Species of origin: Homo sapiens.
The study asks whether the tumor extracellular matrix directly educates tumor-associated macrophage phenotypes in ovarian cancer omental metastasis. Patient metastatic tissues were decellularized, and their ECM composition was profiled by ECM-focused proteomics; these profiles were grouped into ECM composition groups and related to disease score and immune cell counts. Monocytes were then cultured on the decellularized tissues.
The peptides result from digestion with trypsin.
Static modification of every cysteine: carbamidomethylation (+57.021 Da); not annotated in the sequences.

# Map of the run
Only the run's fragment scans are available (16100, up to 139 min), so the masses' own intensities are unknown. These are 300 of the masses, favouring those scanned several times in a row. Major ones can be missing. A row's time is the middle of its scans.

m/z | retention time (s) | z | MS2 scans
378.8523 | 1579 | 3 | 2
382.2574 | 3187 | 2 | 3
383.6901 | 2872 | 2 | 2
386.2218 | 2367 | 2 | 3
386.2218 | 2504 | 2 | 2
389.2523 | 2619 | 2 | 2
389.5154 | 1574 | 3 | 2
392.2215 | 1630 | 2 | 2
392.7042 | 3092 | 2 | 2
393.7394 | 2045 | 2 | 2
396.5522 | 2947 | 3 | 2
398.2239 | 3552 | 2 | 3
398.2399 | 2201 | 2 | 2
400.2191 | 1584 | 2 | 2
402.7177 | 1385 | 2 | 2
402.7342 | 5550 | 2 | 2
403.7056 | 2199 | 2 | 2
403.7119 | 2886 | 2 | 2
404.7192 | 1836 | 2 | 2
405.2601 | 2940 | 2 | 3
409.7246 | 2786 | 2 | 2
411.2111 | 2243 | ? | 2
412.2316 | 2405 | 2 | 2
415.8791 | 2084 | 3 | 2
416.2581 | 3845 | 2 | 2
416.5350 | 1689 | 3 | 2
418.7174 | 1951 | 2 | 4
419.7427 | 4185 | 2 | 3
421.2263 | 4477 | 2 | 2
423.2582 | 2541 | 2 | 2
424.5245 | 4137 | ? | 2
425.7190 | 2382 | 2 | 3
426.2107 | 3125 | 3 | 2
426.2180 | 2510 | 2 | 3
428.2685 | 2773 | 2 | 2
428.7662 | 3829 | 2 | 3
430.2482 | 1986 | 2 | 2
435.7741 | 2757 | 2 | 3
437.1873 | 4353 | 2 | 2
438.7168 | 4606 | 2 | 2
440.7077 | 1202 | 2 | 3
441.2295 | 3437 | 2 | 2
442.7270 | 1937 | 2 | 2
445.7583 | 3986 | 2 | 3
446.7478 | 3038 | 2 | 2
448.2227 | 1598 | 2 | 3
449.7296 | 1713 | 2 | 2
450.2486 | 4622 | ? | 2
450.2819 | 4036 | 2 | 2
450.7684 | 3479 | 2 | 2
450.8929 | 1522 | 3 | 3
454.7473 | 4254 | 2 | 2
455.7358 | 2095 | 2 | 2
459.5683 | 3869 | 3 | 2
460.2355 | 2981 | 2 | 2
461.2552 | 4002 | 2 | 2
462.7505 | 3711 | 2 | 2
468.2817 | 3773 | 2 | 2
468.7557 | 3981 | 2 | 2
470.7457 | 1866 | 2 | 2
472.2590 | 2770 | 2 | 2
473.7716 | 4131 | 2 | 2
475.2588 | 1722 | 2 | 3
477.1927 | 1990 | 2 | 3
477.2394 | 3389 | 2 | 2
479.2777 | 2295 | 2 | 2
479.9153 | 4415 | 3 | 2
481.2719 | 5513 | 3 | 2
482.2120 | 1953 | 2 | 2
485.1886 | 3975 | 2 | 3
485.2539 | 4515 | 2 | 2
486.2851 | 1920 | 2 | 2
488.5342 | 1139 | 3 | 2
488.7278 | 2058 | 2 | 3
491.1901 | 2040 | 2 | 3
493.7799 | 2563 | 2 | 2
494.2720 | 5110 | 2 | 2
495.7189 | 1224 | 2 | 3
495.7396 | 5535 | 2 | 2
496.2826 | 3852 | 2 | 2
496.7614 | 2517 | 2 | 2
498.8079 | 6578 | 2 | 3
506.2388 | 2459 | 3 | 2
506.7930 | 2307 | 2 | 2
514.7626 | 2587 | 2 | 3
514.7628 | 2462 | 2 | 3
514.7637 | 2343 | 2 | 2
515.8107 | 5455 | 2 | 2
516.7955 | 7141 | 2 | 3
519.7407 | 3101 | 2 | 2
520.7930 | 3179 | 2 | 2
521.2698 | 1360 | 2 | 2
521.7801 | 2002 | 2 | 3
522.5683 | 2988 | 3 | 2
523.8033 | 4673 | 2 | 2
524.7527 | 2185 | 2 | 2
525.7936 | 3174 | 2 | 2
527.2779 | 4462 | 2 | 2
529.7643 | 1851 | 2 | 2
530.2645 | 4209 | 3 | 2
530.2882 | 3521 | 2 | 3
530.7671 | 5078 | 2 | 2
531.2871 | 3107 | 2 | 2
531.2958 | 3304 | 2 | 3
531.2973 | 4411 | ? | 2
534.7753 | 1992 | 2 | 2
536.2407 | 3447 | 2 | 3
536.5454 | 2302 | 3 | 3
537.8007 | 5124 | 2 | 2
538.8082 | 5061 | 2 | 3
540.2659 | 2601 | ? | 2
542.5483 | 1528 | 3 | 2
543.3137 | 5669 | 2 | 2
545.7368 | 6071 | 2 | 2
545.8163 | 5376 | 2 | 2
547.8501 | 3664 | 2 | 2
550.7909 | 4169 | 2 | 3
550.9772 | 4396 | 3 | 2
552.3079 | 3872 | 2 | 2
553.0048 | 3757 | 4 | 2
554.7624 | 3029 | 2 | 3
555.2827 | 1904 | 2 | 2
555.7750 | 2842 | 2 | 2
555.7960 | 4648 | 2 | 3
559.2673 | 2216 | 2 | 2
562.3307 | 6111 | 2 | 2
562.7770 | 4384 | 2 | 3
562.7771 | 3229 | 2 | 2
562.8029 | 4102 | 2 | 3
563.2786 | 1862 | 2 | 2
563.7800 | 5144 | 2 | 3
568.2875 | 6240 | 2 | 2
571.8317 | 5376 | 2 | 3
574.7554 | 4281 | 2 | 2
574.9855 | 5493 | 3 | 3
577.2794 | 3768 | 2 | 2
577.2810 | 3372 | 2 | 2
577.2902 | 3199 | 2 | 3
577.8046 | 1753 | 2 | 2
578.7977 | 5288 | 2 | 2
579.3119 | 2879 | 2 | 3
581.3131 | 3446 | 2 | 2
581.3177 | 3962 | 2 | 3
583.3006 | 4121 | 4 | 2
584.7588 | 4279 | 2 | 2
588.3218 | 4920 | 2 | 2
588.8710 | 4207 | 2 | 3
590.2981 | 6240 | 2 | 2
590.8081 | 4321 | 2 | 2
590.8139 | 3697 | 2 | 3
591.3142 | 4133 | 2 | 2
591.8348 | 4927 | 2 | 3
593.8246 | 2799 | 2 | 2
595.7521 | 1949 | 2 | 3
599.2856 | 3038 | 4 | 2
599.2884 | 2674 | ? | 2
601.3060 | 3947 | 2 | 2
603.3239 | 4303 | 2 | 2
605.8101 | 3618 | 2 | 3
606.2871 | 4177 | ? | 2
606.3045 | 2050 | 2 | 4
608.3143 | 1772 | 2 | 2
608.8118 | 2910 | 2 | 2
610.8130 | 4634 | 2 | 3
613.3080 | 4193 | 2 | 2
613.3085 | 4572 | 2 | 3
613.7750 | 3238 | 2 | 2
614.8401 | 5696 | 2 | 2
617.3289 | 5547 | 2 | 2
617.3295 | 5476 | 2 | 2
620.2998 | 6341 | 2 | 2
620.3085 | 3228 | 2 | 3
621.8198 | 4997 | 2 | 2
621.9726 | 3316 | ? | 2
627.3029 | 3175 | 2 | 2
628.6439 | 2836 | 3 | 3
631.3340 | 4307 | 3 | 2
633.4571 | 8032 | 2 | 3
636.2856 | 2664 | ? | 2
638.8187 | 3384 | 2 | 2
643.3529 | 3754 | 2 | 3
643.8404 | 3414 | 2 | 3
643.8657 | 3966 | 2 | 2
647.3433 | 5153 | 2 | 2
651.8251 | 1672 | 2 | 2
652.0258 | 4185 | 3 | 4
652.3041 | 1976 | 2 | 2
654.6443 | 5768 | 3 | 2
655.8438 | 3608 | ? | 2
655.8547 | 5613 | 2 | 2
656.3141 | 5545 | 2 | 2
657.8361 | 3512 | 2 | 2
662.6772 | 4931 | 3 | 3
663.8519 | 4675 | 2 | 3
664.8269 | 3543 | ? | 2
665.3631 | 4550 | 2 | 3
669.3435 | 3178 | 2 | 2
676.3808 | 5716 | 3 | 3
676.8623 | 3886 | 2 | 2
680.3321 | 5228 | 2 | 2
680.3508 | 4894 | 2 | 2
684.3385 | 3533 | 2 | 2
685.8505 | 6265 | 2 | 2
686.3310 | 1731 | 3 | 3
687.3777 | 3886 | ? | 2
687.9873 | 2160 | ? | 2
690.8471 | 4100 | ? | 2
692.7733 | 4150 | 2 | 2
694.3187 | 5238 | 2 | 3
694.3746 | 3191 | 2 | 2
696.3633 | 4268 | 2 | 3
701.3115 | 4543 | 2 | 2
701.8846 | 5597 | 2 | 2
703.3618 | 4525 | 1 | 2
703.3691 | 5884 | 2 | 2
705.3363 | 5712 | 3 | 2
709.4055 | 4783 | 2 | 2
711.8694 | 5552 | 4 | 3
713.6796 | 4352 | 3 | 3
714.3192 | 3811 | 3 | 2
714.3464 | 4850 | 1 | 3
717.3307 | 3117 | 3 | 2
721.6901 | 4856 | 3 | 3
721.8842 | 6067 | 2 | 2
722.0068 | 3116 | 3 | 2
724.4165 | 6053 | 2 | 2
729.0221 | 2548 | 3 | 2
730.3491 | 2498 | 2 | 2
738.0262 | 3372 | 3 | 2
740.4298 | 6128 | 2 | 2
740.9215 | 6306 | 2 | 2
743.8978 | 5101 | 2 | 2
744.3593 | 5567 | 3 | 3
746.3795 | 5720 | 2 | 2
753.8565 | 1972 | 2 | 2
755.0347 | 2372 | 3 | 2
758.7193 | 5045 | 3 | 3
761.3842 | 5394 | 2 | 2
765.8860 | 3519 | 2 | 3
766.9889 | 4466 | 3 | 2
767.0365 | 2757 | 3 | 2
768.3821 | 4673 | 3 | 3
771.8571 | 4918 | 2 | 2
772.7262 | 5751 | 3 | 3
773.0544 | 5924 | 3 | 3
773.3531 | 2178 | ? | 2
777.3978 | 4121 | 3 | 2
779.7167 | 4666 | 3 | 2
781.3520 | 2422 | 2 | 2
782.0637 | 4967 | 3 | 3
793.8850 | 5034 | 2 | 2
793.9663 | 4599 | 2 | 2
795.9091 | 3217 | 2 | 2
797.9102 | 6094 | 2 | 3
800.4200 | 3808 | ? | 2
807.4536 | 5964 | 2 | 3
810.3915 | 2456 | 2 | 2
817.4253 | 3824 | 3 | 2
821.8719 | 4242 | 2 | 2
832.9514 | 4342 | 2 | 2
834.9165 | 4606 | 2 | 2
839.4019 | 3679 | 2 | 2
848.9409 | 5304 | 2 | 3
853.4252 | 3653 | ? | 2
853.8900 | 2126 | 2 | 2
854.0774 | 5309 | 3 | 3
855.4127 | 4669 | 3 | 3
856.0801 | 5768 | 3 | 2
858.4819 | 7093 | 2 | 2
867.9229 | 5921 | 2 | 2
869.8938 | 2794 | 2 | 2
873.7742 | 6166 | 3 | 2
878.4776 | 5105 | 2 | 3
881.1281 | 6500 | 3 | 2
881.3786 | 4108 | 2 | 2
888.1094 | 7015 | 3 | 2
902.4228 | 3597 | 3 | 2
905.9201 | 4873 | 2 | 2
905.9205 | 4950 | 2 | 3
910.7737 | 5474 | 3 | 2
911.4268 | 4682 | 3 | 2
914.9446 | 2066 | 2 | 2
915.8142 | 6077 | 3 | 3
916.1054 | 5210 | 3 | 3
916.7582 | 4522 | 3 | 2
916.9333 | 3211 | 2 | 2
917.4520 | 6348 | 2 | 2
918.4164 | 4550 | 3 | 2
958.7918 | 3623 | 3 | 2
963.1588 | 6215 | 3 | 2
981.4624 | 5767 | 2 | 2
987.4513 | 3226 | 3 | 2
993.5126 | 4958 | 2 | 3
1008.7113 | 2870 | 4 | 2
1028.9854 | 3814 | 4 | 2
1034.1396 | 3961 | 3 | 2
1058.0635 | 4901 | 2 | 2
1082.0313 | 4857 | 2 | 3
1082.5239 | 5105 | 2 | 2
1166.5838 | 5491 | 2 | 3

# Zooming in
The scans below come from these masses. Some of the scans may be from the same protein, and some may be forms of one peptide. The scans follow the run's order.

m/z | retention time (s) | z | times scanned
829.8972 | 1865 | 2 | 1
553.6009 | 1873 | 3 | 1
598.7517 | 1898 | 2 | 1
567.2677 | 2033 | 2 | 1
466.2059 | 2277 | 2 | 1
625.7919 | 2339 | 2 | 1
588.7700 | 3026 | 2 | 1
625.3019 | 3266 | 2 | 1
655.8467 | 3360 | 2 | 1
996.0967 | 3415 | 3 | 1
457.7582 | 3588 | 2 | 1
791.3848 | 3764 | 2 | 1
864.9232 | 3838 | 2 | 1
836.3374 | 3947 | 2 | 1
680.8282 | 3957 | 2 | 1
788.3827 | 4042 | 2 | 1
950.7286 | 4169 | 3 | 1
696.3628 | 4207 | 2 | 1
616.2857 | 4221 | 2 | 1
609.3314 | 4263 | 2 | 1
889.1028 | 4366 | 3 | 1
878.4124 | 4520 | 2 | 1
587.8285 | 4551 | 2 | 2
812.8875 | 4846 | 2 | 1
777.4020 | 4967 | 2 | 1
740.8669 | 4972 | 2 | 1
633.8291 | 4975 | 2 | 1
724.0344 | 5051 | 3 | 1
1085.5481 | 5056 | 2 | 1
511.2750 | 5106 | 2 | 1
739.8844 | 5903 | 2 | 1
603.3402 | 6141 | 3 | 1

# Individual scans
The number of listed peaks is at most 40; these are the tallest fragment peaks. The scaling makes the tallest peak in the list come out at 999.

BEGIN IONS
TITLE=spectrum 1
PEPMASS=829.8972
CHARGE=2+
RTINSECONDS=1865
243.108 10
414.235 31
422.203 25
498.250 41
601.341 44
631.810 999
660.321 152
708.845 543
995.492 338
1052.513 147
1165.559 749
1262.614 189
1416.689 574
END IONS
Sequence: NQPGPP(+15.99)GPP(+15.99)GPP(+15.99)GSAGAR
Estimated probability: 30%
Protein: Collagen alpha-1(XII) chain (COL12A1, Q99715), if the peptide is right
Explained peaks:
  995.49 y11
  498.25 y11^2
  1052.51 y12
  1165.56 y13
  1262.61 y14
  631.81 y14^2
  660.32 y15^2
  1416.69 y16
  708.85 y16^2
  243.11 b2
  422.20 int(PGPP(+15.99)G)

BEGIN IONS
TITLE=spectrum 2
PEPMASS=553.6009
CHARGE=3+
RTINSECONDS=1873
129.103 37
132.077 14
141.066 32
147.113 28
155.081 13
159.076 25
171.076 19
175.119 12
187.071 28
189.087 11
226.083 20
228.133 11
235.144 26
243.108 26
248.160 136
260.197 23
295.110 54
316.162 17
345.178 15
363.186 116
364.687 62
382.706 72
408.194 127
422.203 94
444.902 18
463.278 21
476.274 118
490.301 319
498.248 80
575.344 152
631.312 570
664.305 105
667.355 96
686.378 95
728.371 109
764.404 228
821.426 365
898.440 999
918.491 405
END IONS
Sequence: NQP(+15.99)GPPGPP(+15.99)GPP(+15.99)GSAGAR
Estimated probability: 20%
Other possibilities: NQPGPP(+15.99)GPP(+15.99)GPP(+15.99)GSAGAR - 20%
These differ only in where the modification sits.
Protein: Collagen alpha-1(XII) chain (COL12A1, Q99715), if the peptide is right
Explained peaks under the best match:
  175.12 y1
  631.31 y7
  316.16 y7^2
  728.37 y8
  364.69 y8^2
  898.44 y10
  498.25 y11^2
  243.11 b2
  664.31 b7
  226.08 b2-17
  141.07 int(SA-18)
  155.08 int(GP)
  159.08 int(SA)
  171.08 int(P(+15.99)G)
  422.20 int(P(+15.99)GPPG)

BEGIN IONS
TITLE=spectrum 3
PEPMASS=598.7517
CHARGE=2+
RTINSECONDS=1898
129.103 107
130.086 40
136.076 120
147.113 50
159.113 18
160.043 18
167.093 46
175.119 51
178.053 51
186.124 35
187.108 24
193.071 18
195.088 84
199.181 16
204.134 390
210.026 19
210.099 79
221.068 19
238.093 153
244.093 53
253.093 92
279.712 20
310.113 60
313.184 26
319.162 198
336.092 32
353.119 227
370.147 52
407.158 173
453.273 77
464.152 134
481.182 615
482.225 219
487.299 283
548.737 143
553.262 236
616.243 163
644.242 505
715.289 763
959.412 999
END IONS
Sequence: (+43.01)-GHDQYAYDGK
Estimated probability: 90%
Protein: HLA class I histocompatibility antigen, B alpha chain (HLA-B, P01889)
Explained peaks:
  147.11 y1
  204.13 y2
  319.16 y3
  482.23 y4
  553.26 y5
  959.41 y8
  548.74 y9^2
  238.09 b2
  353.12 b3
  481.18 b4
  644.24 b5
  129.10 y1-18
  130.09 y1-17
  186.12 y2-18
  187.11 y2-17
  464.15 b4-17
  210.10 a2
  616.24 a5
  244.09 int(DQ)
  253.09 int(HD)
  407.16 int(DQY)
  136.08 Y immonium

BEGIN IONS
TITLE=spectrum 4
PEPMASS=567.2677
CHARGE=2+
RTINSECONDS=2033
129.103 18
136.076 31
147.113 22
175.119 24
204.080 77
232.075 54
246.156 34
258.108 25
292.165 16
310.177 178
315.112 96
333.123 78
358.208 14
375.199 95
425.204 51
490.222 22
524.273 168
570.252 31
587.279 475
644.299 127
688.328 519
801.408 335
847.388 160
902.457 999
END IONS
Sequence: CATITPDEAR
Estimated probability: 99%
Protein: Isocitrate dehydrogenase [NADP], mitochondrial (IDH2, P48735)
Explained peaks:
  175.12 y1
  246.16 y2
  375.20 y3
  490.22 y4
  587.28 y5
  688.33 y6
  801.41 y7
  902.46 y8
  232.08 b2
  333.12 b3
  570.25 y5-17
  315.11 b3-18
  204.08 a2

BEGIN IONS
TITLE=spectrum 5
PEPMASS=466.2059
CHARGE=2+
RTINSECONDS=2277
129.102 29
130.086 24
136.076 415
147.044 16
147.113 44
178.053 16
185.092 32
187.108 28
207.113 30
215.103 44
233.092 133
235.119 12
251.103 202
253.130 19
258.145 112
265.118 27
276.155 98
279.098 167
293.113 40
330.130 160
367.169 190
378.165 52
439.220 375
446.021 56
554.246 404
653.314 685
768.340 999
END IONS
Sequence: YDVDYEK
Estimated probability: 99%
Protein: Protein disulfide-isomerase A3 (PDIA3, P30101)
Explained peaks:
  147.11 y1
  276.16 y2
  439.22 y3
  554.25 y4
  653.31 y5
  768.34 y6
  279.10 b2
  378.17 b3
  129.10 y1-18
  130.09 y1-17
  258.15 y2-18
  251.10 a2
  187.11 int(DV-28)
  215.10 int(DV)
  265.12 int(YE-28)
  293.11 int(YE)
  330.13 int(DVD)
  136.08 Y immonium

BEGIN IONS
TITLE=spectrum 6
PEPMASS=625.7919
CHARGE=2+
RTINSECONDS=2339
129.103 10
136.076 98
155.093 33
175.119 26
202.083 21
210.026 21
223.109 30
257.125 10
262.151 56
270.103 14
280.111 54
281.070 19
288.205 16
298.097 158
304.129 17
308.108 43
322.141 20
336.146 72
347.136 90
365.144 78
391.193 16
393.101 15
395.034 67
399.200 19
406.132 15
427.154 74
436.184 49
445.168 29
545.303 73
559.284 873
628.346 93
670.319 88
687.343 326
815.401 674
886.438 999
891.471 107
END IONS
Sequence: (+43.01)-ASYAQQPAESR
Estimated probability: 85%
Protein: Basement membrane-specific heparan sulfate proteoglycan core protein (HSPG2, P98160)
Explained peaks:
  175.12 y1
  262.15 y2
  391.19 y3
  559.28 y5
  687.34 y6
  815.40 y7
  886.44 y8
  202.08 b2
  365.14 b3
  436.18 b4
  670.32 y6-17
  399.20 y7-18^2
  347.14 b3-18
  257.13 int(QQ)
  304.13 int(SYA-18)
  322.14 int(SYA)
  136.08 Y immonium

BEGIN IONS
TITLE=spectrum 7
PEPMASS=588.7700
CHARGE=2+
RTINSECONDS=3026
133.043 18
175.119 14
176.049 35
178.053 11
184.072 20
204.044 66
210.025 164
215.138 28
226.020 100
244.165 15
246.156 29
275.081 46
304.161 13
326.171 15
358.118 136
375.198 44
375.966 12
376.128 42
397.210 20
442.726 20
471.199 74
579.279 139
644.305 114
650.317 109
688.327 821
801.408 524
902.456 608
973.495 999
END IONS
Relative to scan 4, the neutral mass is about 43.00 Da heavier. Shared peaks include scan 4's y1, y2, y3, y6, y7 and y8. Moved by the same mass: that scan's b2 to 275.08, b3 to 376.13.
Sequence: (+43.01)-CATITPDEAR
Estimated probability: 90%
Protein: Isocitrate dehydrogenase [NADP], mitochondrial (IDH2, P48735)
Explained peaks:
  175.12 y1
  246.16 y2
  375.20 y3
  688.33 y6
  801.41 y7
  902.46 y8
  973.50 y9
  204.04 b1
  275.08 b2
  376.13 b3
  442.73 y8-18^2
  358.12 b3-18
  471.20 b4-18
  176.05 a1
  215.14 int(TI)
  133.04 C(cam) immonium

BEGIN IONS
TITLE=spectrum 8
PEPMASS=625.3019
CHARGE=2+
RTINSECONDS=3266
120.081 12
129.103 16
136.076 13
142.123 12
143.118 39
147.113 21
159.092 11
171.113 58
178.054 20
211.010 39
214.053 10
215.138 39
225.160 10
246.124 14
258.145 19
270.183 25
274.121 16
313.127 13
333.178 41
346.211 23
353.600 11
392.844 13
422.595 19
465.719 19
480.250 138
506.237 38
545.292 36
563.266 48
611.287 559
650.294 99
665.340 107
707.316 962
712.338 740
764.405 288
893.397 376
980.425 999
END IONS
Sequence: GIVSWGSGCAQK
Estimated probability: 99%
Protein: Serine protease 1 (PRSS1, P00760, Bos taurus), a common contaminant
Explained peaks:
  147.11 y1
  346.21 y3
  506.24 y4
  563.27 y5
  650.29 y6
  707.32 y7
  893.40 y8
  980.43 y9
  171.11 b2
  270.18 b3
  129.10 y1-18
  258.15 y2-17
  143.12 a2
  246.12 int(SW-28)
  274.12 int(SW)
  159.09 W immonium

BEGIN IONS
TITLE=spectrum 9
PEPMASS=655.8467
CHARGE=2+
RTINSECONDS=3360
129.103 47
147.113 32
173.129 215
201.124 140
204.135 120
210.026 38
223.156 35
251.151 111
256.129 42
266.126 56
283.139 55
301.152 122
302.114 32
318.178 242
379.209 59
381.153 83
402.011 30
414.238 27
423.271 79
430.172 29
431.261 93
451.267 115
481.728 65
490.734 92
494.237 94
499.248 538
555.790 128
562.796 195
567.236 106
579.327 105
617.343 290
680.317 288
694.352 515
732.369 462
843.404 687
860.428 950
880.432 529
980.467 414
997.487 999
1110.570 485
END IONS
Sequence: TVLHQDWLNGK
Estimated probability: 99%
Protein: Immunoglobulin gamma-1 heavy chain (P0DOX5) (or a close relative)
Explained peaks:
  147.11 y1
  204.14 y2
  318.18 y3
  431.26 y4
  617.34 y5
  732.37 y6
  860.43 y7
  997.49 y8
  499.25 y8^2
  1110.57 y9
  555.79 y9^2
  201.12 b2
  451.27 b4
  579.33 b5
  694.35 b6
  880.43 b7
  129.10 y1-18
  301.15 y3-17
  414.24 y4-17
  843.40 y7-17
  980.47 y8-17
  490.73 y8-17^2
  173.13 a2
  423.27 a4
  223.16 int(LH-28)
  251.15 int(LH)
  266.13 int(HQ)
  302.11 int(DW)
  379.21 int(LHQ)
  381.15 int(HQD)
  430.17 int(QDW)
  494.24 int(LHQD)
  567.24 int(HQDW)

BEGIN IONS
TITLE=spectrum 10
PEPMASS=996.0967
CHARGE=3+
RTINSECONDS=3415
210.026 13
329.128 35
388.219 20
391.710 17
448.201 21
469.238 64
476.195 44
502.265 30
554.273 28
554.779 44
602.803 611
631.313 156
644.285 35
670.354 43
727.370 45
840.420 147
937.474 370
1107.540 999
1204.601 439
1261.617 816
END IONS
Sequence: CPAFPNSCTCTQDSVGPP(+15.99)GPP(+15.99)GPAGGP(+15.99)GAK
Estimated probability: 40%
Protein: Collagen alpha-1(XII) chain (COL12A1, Q99715), if the peptide is right
Explained peaks:
  388.22 y4
  502.27 y6
  670.35 y8
  727.37 y9
  840.42 y10
  937.47 y11
  469.24 y11^2
  1107.54 y13
  554.27 y13^2
  1204.60 y14
  602.80 y14^2
  1261.62 y15
  631.31 y15^2
  329.13 b3
  476.20 b4
  448.20 a4

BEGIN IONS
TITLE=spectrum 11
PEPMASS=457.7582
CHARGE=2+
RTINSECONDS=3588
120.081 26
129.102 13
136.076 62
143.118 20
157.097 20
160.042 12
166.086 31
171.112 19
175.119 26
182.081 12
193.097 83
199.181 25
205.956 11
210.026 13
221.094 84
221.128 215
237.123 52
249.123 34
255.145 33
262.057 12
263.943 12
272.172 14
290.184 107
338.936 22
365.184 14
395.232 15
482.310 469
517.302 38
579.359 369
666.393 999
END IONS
Sequence: TFSPPLPR
Estimated probability: 99%
Protein: L-amino-acid oxidase (IL4I1, Q96RQ9)
Explained peaks:
  175.12 y1
  272.17 y2
  482.31 y4
  579.36 y5
  290.18 y5^2
  666.39 y6
  249.12 b2
  255.15 y2-17
  221.13 a2
  395.23 int(SPPL)
  120.08 F immonium

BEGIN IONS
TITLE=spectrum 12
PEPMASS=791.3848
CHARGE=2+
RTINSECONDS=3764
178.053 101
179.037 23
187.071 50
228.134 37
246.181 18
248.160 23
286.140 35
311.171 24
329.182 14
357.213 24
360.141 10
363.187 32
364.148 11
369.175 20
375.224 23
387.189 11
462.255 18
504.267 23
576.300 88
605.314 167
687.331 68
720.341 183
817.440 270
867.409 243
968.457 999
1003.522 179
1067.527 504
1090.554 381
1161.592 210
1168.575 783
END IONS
Sequence: GEVQTVTFDTEEVK
Estimated probability: 99%
Protein: Collagen alpha-1(XII) chain (COL12A1, Q99715)
Explained peaks:
  246.18 y2
  375.22 y3
  504.27 y4
  605.31 y5
  720.34 y6
  867.41 y7
  968.46 y8
  1067.53 y9
  1168.58 y10
  187.07 b2
  286.14 b3
  357.21 y3-18
  228.13 int(VQ)
  311.17 int(VQT-18)
  329.18 int(VQT)
  360.14 int(TEE)
  364.15 int(TFD)

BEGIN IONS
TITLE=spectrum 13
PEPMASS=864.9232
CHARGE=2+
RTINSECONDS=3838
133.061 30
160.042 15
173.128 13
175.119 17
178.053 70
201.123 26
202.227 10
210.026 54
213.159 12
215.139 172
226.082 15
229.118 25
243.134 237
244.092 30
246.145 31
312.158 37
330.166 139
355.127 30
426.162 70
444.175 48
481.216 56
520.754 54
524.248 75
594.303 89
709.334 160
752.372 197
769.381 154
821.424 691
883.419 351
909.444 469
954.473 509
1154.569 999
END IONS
Sequence: IESSSASLANGHTLDLN
Estimated probability: 99%
Protein: Basement membrane-specific heparan sulfate proteoglycan core protein (HSPG2, P98160)
Explained peaks:
  133.06 y1
  246.15 y2
  769.38 y7
  883.42 y8
  954.47 y9
  1154.57 y11
  243.13 b2
  330.17 b3
  229.12 y2-17
  312.16 b3-18
  215.14 a2
  173.13 int(SL-28)
  201.12 int(SL)

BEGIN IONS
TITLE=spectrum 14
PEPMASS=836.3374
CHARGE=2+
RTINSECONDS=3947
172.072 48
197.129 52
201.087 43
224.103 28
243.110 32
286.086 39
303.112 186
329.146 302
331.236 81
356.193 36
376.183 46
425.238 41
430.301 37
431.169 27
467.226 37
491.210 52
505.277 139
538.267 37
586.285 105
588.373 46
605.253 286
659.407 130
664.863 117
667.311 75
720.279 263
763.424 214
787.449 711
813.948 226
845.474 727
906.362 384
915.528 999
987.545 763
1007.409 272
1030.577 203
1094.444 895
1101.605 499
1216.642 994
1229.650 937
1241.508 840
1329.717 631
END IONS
Sequence: NGMQFSTWDNDNDK
Estimated probability: 99%
Protein: Fibrinogen gamma chain (FGG, P02679)
Explained peaks:
  376.18 y3
  491.21 y4
  605.25 y5
  720.28 y6
  906.36 y7
  1007.41 y8
  1094.44 y9
  1241.51 y10
  172.07 b2
  303.11 b3
  431.17 b4
  286.09 b3-17

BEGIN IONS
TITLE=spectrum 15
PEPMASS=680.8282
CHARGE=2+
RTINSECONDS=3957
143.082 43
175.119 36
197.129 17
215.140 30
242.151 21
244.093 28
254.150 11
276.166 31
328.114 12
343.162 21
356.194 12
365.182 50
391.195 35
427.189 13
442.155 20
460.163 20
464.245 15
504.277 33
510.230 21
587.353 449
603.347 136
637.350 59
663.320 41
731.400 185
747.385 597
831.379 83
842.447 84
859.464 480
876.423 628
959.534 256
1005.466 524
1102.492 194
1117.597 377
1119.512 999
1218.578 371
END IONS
Sequence: (+43.01)-VVNEECPTITR
Estimated probability: 85%
Protein: Adipocyte enhancer-binding protein 1 (AEBP1, Q8IUX7)
Explained peaks:
  175.12 y1
  276.17 y2
  587.35 y5
  747.39 y6
  876.42 y7
  1005.47 y8
  1119.51 y9
  1218.58 y10
  143.08 b1
  242.15 b2
  356.19 b3
  1102.49 y9-17
  197.13 int(TI-18)
  215.14 int(TI)
  244.09 int(NE)
  343.16 int(VNE)

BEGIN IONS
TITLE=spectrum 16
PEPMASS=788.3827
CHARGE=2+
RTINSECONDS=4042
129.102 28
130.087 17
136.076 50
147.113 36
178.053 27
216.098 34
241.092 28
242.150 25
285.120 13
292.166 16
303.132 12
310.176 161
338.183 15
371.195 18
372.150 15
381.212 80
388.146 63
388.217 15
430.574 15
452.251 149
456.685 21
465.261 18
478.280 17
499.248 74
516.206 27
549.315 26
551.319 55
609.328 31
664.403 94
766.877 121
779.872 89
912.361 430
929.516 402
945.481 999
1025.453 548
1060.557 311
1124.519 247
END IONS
Sequence: (+43.01)-TNEQMHQLVAAYK
Estimated probability: 90%
Protein: Annexin A6 (ANXA6, P08133)
Explained peaks:
  147.11 y1
  310.18 y2
  381.21 y3
  452.25 y4
  551.32 y5
  664.40 y6
  929.52 y8
  465.26 y8^2
  1060.56 y9
  388.15 b3
  516.21 b4
  912.36 b7
  456.69 b7^2
  1025.45 b8
  1124.52 b9
  129.10 y1-18
  130.09 y1-17
  292.17 y2-18
  388.22 y7-17^2
  241.09 b2-18
  779.87 prec-17^2
  242.15 int(QL)
  372.15 int(NEQ)
  478.28 int(HQLV)
  136.08 Y immonium

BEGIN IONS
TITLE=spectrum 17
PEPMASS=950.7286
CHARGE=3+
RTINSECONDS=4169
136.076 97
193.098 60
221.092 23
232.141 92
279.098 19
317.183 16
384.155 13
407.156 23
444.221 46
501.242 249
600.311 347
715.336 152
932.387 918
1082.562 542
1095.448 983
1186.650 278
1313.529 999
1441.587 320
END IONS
Sequence: GYYN(+0.98)QSEAGSHTLQSMYGCDVGPDGR
Estimated probability: 70%
Other possibilities: GYYNQ(+0.98)SEAGSHTLQSMYGCDVGPDGR - 15%
Protein: HLA class I histocompatibility antigen, B alpha chain (HLA-B, P01889)
Explained peaks under the best match:
  232.14 y2
  444.22 y4
  501.24 y5
  600.31 y6
  715.34 y7
  932.39 y9
  1095.45 y10
  1313.53 y12
  1441.59 y13
  221.09 b2
  384.16 b3
  193.10 a2
  279.10 int(YN(+0.98))
  407.16 int(YN(+0.98)Q)
  136.08 Y immonium

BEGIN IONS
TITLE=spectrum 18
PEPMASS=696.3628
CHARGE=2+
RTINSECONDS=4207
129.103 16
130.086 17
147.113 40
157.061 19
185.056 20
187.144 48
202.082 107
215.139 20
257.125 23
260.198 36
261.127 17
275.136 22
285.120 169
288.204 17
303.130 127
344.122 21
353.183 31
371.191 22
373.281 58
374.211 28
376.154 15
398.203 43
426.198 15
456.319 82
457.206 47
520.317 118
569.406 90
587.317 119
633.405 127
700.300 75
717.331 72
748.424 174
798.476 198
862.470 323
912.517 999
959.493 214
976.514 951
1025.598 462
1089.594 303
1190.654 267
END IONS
Sequence: SNTLNNDIM(+15.99)LIK
Estimated probability: 99%
Protein: Serine protease 1 (PRSS1, P00760, Bos taurus), a common contaminant
Explained peaks:
  147.11 y1
  260.20 y2
  373.28 y3
  520.32 y4
  633.41 y5
  748.42 y6
  862.47 y7
  976.51 y8
  1089.59 y9
  1190.65 y10
  202.08 b2
  303.13 b3
  129.10 y1-18
  130.09 y1-17
  456.32 y4-64
  569.41 y5-64
  798.48 y7-64
  912.52 y8-64
  959.49 y8-17
  1025.60 y9-64
  587.32 y10-17^2
  185.06 b2-17
  285.12 b3-18
  398.20 b4-18
  275.14 a3
  187.14 int(TL-28)
  215.14 int(TL)
  261.13 int(IM(+15.99))
  344.12 int(NND)
  374.21 int(IM(+15.99)L)
  376.15 int(DIM(+15.99))
  457.21 int(LNND)

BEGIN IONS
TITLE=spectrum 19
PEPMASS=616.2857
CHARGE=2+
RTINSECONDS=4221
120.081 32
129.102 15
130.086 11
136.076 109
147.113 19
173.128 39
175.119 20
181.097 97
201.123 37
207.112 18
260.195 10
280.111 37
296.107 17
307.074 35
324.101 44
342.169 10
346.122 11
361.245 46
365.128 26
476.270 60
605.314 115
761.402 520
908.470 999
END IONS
Sequence: YCFGVEDTLK
Estimated probability: 99%
Protein: Eukaryotic peptide chain release factor subunit 1 (ETF1, P62495)
Explained peaks:
  147.11 y1
  260.20 y2
  361.25 y3
  476.27 y4
  605.31 y5
  761.40 y7
  908.47 y8
  324.10 b2
  129.10 y1-18
  130.09 y1-17
  296.11 a2
  346.12 int(EDT)
  365.13 int(CFG)
  120.08 F immonium
  136.08 Y immonium

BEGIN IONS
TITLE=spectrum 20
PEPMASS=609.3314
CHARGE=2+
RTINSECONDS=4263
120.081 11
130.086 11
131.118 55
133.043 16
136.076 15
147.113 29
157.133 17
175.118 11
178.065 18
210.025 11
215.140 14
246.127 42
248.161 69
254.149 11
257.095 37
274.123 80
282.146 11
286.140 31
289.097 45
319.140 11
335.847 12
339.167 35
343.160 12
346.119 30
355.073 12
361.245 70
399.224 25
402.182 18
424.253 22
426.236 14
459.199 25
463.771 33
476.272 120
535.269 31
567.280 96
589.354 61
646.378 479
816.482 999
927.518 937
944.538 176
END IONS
Sequence: LCQGLGLN(+0.98)LTK
Estimated probability: 99%
Protein: L-amino-acid oxidase (IL4I1, Q96RQ9)
Explained peaks:
  147.11 y1
  248.16 y2
  361.25 y3
  476.27 y4
  589.35 y5
  646.38 y6
  816.48 y8
  944.54 y9
  274.12 b2
  402.18 b3
  459.20 b4
  130.09 y1-17
  927.52 y9-17
  463.77 y9-18^2
  246.13 a2
  215.14 int(LT)
  286.14 int(GLN(+0.98))
  289.10 int(CQ)
  346.12 int(CQG)
  399.22 int(LGLN(+0.98))
  133.04 C(cam) immonium

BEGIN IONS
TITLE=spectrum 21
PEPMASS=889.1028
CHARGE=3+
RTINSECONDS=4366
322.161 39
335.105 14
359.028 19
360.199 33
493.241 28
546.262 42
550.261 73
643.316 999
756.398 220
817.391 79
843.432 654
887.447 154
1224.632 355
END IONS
Sequence: GDIGPP(+15.99)GPQGPP(+15.99)GPQGPNGLSIPGEQGR
Estimated probability: 30%
Protein: Collagen alpha-1(XII) chain (COL12A1, Q99715), if the peptide is right
Explained peaks:
  360.20 y3
  546.26 y5
  643.32 y6
  322.16 y6^2
  756.40 y7
  843.43 y8
  1224.63 y12
  887.45 y18^2
  493.24 int(PP(+15.99)GPQ)
  550.26 int(PP(+15.99)GPQG)

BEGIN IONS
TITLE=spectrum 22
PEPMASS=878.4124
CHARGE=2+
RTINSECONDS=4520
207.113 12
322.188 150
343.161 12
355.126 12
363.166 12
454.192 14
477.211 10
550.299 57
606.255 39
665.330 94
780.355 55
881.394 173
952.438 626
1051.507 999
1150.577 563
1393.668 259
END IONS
Sequence: YAQNEVVATDDLDFR
Estimated probability: 99%
Protein: Adipocyte enhancer-binding protein 1 (AEBP1, Q8IUX7)
Explained peaks:
  322.19 y2
  550.30 y4
  665.33 y5
  780.36 y6
  881.39 y7
  952.44 y8
  1051.51 y9
  1150.58 y10
  1393.67 y12
  363.17 b3
  477.21 b4
  606.26 b5
  207.11 a2
  343.16 int(NEV)

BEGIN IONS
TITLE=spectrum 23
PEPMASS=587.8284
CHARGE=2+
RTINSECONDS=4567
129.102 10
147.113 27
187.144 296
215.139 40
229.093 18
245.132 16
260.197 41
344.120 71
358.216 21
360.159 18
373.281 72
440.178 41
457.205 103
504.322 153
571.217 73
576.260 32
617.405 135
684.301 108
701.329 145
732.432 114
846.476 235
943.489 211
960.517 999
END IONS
Against scan 18, the neutral mass is about 217.07 Da lighter. Shared peaks include scan 18's y1, y2 and y3.
Sequence: TLNNDIMLIK
Estimated probability: 99%
Protein: Serine protease 1 (PRSS1, P00760, Bos taurus), a common contaminant
Explained peaks:
  147.11 y1
  260.20 y2
  373.28 y3
  504.32 y4
  617.41 y5
  732.43 y6
  846.48 y7
  960.52 y8
  215.14 b2
  129.10 y1-18
  943.49 y8-17
  187.14 a2
  229.09 int(NN)
  245.13 int(IM)
  344.12 int(NND)
  358.22 int(IML)
  360.16 int(DIM)
  457.21 int(LNND)

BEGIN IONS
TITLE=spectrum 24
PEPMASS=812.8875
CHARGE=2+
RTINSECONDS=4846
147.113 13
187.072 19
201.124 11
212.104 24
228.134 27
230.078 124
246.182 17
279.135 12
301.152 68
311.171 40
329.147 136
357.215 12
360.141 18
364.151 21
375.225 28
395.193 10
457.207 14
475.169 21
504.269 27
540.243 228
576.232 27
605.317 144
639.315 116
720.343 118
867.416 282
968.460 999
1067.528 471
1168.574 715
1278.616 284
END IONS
Relative to scan 12, this peptide measures about 43.01 Da heavier. Shared peaks include that scan's y3, y4, y5, y6, y7, y8, y9 and y10. Moved by the same mass: scan 12's b2 to 230.08, b3 to 329.15.
Sequence: (+43.01)-GEVQTVTFDTEEVK
Estimated probability: 85%
Protein: Collagen alpha-1(XII) chain (COL12A1, Q99715)
Explained peaks:
  147.11 y1
  246.18 y2
  375.23 y3
  504.27 y4
  605.32 y5
  720.34 y6
  867.42 y7
  968.46 y8
  1067.53 y9
  1168.57 y10
  230.08 b2
  329.15 b3
  457.21 b4
  357.22 y3-18
  1278.62 y11-18
  540.24 b5-18
  639.32 b6-18
  301.15 a3
  201.12 int(TV)
  228.13 int(VQ)
  360.14 int(TEE)
  364.15 int(TFD)
  475.17 int(DTEE)

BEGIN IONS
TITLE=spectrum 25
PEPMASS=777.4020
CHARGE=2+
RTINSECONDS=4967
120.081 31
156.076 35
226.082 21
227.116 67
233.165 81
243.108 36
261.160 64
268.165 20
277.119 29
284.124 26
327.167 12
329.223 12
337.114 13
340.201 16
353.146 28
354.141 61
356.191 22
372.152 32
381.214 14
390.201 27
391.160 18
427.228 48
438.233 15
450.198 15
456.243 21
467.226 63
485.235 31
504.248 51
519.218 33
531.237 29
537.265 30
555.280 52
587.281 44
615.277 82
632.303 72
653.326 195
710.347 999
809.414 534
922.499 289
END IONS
Sequence: LFENQLVGPESIAH
Estimated probability: 99%
Protein: Adipocyte plasma membrane-associated protein (APMAP, Q9HDC9)
Explained peaks:
  156.08 y1
  227.12 y2
  340.20 y3
  427.23 y4
  653.33 y6
  710.35 y7
  809.41 y8
  922.50 y9
  261.16 b2
  390.20 b3
  504.25 b4
  632.30 b5
  615.28 b5-17
  233.17 a2
  243.11 int(NQ)
  277.12 int(FE)
  284.12 int(GPE)
  354.14 int(ENQ-18)
  356.19 int(NQL)
  372.15 int(ENQ)
  391.16 int(FEN)
  485.24 int(ENQL)
  519.22 int(FENQ)
  120.08 F immonium

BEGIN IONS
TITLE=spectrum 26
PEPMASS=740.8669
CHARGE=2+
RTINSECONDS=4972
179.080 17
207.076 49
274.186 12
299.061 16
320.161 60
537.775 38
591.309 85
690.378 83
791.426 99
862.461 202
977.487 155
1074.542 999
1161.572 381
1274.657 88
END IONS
Sequence: (+43.01)-YLSPDATVSTEVR
Estimated probability: 85%
Protein: Adipocyte enhancer-binding protein 1 (AEBP1, Q8IUX7)
Explained peaks:
  274.19 y2
  591.31 y5
  690.38 y6
  791.43 y7
  862.46 y8
  977.49 y9
  1074.54 y10
  537.78 y10^2
  1161.57 y11
  1274.66 y12
  207.08 b1
  320.16 b2
  179.08 a1

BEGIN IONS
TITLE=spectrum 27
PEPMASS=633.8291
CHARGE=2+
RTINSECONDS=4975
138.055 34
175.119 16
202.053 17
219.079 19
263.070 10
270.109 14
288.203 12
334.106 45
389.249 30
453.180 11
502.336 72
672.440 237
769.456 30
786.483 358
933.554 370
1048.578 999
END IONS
Sequence: AM(+15.99)DFNGILTIR
Estimated probability: 99%
Protein: Basement membrane-specific heparan sulfate proteoglycan core protein (HSPG2, P98160)
Explained peaks:
  175.12 y1
  288.20 y2
  389.25 y3
  502.34 y4
  672.44 y6
  786.48 y7
  933.55 y8
  1048.58 y9
  219.08 b2
  334.11 b3
  769.46 y7-17
  270.11 b3-64
  263.07 int(M(+15.99)D)

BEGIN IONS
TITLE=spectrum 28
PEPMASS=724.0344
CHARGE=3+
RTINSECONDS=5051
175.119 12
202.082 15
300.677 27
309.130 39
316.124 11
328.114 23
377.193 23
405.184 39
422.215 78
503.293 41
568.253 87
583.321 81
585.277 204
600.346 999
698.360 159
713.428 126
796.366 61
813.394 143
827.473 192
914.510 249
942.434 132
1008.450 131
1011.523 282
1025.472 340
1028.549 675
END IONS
Sequence: (+43.01)-HQLYIDETVNSNIPTNLR
Estimated probability: 85%
Protein: Fibrinogen beta chain (FGB, P02675)
Explained peaks:
  175.12 y1
  503.29 y4
  600.35 y5
  300.68 y5^2
  713.43 y6
  827.47 y7
  914.51 y8
  1028.55 y9
  309.13 b2
  422.22 b3
  585.28 b4
  698.36 b5
  813.39 b6
  942.43 b7
  583.32 y5-17
  1011.52 y9-17
  405.18 b3-17
  568.25 b4-17
  796.37 b6-17
  1025.47 b8-18
  202.08 int(NS)
  316.12 int(NSN)

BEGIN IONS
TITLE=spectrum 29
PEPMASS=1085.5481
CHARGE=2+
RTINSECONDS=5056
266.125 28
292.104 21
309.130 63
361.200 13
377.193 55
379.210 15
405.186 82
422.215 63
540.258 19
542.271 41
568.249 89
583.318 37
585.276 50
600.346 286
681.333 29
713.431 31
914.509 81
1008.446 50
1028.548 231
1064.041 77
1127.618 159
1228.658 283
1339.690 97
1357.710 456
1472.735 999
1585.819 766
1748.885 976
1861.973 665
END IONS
The same neutral mass as scan 28, at another charge and at about the same time. Recurring here: scan 28's b2, b3, b4, y5, y6, y8 and y9.
Sequence: (+43.01)-HQLYIDETVNSNIPTNLR
Estimated probability: 90%
Protein: Fibrinogen beta chain (FGB, P02675)
Explained peaks:
  600.35 y5
  713.43 y6
  914.51 y8
  1028.55 y9
  1127.62 y10
  1228.66 y11
  1357.71 y12
  1472.74 y13
  1585.82 y14
  1748.89 y15
  1861.97 y16
  309.13 b2
  422.22 b3
  585.28 b4
  583.32 y5-17
  1339.69 y12-18
  292.10 b2-17
  405.19 b3-17
  568.25 b4-17
  681.33 b5-17

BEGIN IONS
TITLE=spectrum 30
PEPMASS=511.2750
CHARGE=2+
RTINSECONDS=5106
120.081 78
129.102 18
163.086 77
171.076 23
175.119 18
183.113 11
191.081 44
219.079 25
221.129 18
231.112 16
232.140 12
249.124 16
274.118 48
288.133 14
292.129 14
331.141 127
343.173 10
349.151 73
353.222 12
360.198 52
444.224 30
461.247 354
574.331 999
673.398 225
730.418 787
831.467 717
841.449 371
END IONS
Sequence: (+43.01)-FTGVITQGR
Estimated probability: 85%
Protein: Adipocyte enhancer-binding protein 1 (AEBP1, Q8IUX7) (or a close relative)
Explained peaks:
  175.12 y1
  232.14 y2
  360.20 y3
  461.25 y4
  574.33 y5
  673.40 y6
  730.42 y7
  831.47 y8
  191.08 b1
  292.13 b2
  349.15 b3
  343.17 y3-17
  444.22 y4-17
  274.12 b2-18
  331.14 b3-18
  163.09 a1
  120.08 F immonium

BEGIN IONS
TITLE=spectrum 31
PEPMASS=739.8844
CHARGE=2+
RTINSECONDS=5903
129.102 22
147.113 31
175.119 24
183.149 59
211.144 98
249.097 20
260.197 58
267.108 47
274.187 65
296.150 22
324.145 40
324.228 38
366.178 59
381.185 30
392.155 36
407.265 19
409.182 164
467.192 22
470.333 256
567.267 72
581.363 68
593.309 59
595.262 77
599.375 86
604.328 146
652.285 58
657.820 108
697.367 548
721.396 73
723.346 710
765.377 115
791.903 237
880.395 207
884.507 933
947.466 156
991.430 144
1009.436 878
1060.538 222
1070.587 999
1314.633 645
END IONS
Sequence: (+43.01)-VEHWGLDEPLLK
Estimated probability: 80%
Protein: HLA class II histocompatibility antigen, DR alpha chain (HLA-DRA, P01903) (or a close relative), if the peptide is right
Explained peaks:
  147.11 y1
  260.20 y2
  470.33 y4
  599.38 y5
  884.51 y8
  1070.59 y9
  604.33 y10^2
  409.18 b3
  595.26 b4
  652.29 b5
  880.40 b7
  1009.44 b8
  129.10 y1-18
  581.36 y5-18
  991.43 b8-18
  381.19 a3
  567.27 a4
  183.15 int(PL-28)
  211.14 int(PL)
  249.10 int(EH-18)
  267.11 int(EH)
  296.15 int(HW-28)
  324.15 int(HW)
  324.23 int(PLL)

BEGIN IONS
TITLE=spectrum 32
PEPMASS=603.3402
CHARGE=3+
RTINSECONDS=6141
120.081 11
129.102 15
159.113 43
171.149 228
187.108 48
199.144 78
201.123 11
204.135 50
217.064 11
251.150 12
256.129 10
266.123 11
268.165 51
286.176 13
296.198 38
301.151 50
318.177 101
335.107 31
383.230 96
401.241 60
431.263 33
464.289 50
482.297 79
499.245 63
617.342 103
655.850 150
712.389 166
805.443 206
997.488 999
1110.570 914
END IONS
Compared with scan 9, the neutral mass is about 497.32 Da heavier. The peaks in common include that scan's y2, y3, y4, y5, y8, y8^2 and y9.
Sequence: VVSVLTVLHQDWLNGK
Estimated probability: 99%
Protein: Immunoglobulin gamma-1 heavy chain (P0DOX5) (or a close relative)
Explained peaks:
  204.14 y2
  318.18 y3
  431.26 y4
  617.34 y5
  997.49 y8
  499.25 y8^2
  1110.57 y9
  655.85 y11^2
  712.39 y12^2
  805.44 y14^2
  199.14 b2
  286.18 b3
  129.10 y1-18
  187.11 y2-17
  301.15 y3-17
  268.17 b3-18
  171.15 a2
  201.12 int(TV)
  251.15 int(LH)
  266.12 int(HQ)
  401.24 int(SVLT)

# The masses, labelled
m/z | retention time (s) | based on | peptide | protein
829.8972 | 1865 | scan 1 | NQPGPP(+15.99)GPP(+15.99)GPP(+15.99)GSAGAR (only a guess) | COL12A1, if the peptide is right
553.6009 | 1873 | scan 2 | NQP(+15.99)GPPGPP(+15.99)GPP(+15.99)GSAGAR (only a guess) | COL12A1, if the peptide is right
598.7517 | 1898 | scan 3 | (+43.01)-GHDQYAYDGK | HLA-B
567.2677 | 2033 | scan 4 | CATITPDEAR | IDH2
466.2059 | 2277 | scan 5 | YDVDYEK | PDIA3
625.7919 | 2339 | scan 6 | (+43.01)-ASYAQQPAESR | HSPG2
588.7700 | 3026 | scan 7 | (+43.01)-CATITPDEAR | IDH2
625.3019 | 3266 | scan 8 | GIVSWGSGCAQK | PRSS1 of Bos taurus, a contaminant
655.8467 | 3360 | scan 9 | TVLHQDWLNGK | Immunoglobulin gamma-1 heavy chain (P0DOX5) (or a close relative)
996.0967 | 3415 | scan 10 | CPAFPNSCTCTQDSVGPP(+15.99)GPP(+15.99)GPAGGP(+15.99)GAK (only a guess) | COL12A1, if the peptide is right
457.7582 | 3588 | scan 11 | TFSPPLPR | IL4I1
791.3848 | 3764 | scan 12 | GEVQTVTFDTEEVK | COL12A1
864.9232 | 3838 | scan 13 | IESSSASLANGHTLDLN | HSPG2
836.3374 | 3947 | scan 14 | NGMQFSTWDNDNDK | FGG
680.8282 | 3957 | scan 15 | (+43.01)-VVNEECPTITR | AEBP1
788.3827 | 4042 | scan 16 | (+43.01)-TNEQMHQLVAAYK | ANXA6
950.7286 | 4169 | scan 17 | GYYN(+0.98)QSEAGSHTLQSMYGCDVGPDGR (uncertain) | HLA-B
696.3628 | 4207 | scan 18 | SNTLNNDIM(+15.99)LIK | PRSS1 of Bos taurus, a contaminant
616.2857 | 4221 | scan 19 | YCFGVEDTLK | ETF1
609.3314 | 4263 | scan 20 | LCQGLGLN(+0.98)LTK | IL4I1
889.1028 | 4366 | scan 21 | GDIGPP(+15.99)GPQGPP(+15.99)GPQGPNGLSIPGEQGR (only a guess) | COL12A1, if the peptide is right
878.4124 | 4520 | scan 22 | YAQNEVVATDDLDFR | AEBP1
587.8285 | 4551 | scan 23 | TLNNDIMLIK | PRSS1 of Bos taurus, a contaminant
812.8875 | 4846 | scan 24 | (+43.01)-GEVQTVTFDTEEVK | COL12A1
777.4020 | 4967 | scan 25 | LFENQLVGPESIAH | APMAP
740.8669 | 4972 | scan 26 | (+43.01)-YLSPDATVSTEVR | AEBP1
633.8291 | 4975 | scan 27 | AM(+15.99)DFNGILTIR | HSPG2
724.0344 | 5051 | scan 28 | (+43.01)-HQLYIDETVNSNIPTNLR | FGB
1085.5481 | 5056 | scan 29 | (+43.01)-HQLYIDETVNSNIPTNLR | FGB
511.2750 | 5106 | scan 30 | (+43.01)-FTGVITQGR | AEBP1 (or a close relative)
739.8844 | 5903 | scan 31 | (+43.01)-VEHWGLDEPLLK (uncertain) | HLA-DRA (or a close relative), if the peptide is right
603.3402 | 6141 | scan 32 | VVSVLTVLHQDWLNGK | Immunoglobulin gamma-1 heavy chain (P0DOX5) (or a close relative)

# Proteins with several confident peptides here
- Scans 3 and 17: 2 peptides of HLA class I histocompatibility antigen, B alpha chain (HLA-B, P01889). These scans cover residues 107-132 and 136-145 of its 362 residues.
- Scans 6, 13 and 27: 3 peptides of Basement membrane-specific heparan sulfate proteoglycan core protein (HSPG2, P98160). These scans cover residues 1091-1101, 1818-1828 and 2538-2554 of its 4391 residues.
- Scans 8, 18 and 23: 3 peptides of Serine protease 1 (PRSS1, P00760, Bos taurus), a common contaminant. These scans cover residues 101-112 and 212-223 of its 246 residues.
- Scans 9 and 32: 2 peptides of Immunoglobulin gamma-1 heavy chain (P0DOX5). These scans cover residues 304-319 of its 449 residues. Each could also come from a close relative.
- Scans 11 and 20: 2 peptides of L-amino-acid oxidase (IL4I1, Q96RQ9). These scans cover residues 127-137 and 331-338 of its 567 residues.
- Scans 15, 22, 26 and 30: 4 peptides of Adipocyte enhancer-binding protein 1 (AEBP1, Q8IUX7). These scans cover residues 454-462, 549-563, 576-586 and 733-745 of its 1158 residues. 1 of the peptides could also come from a close relative.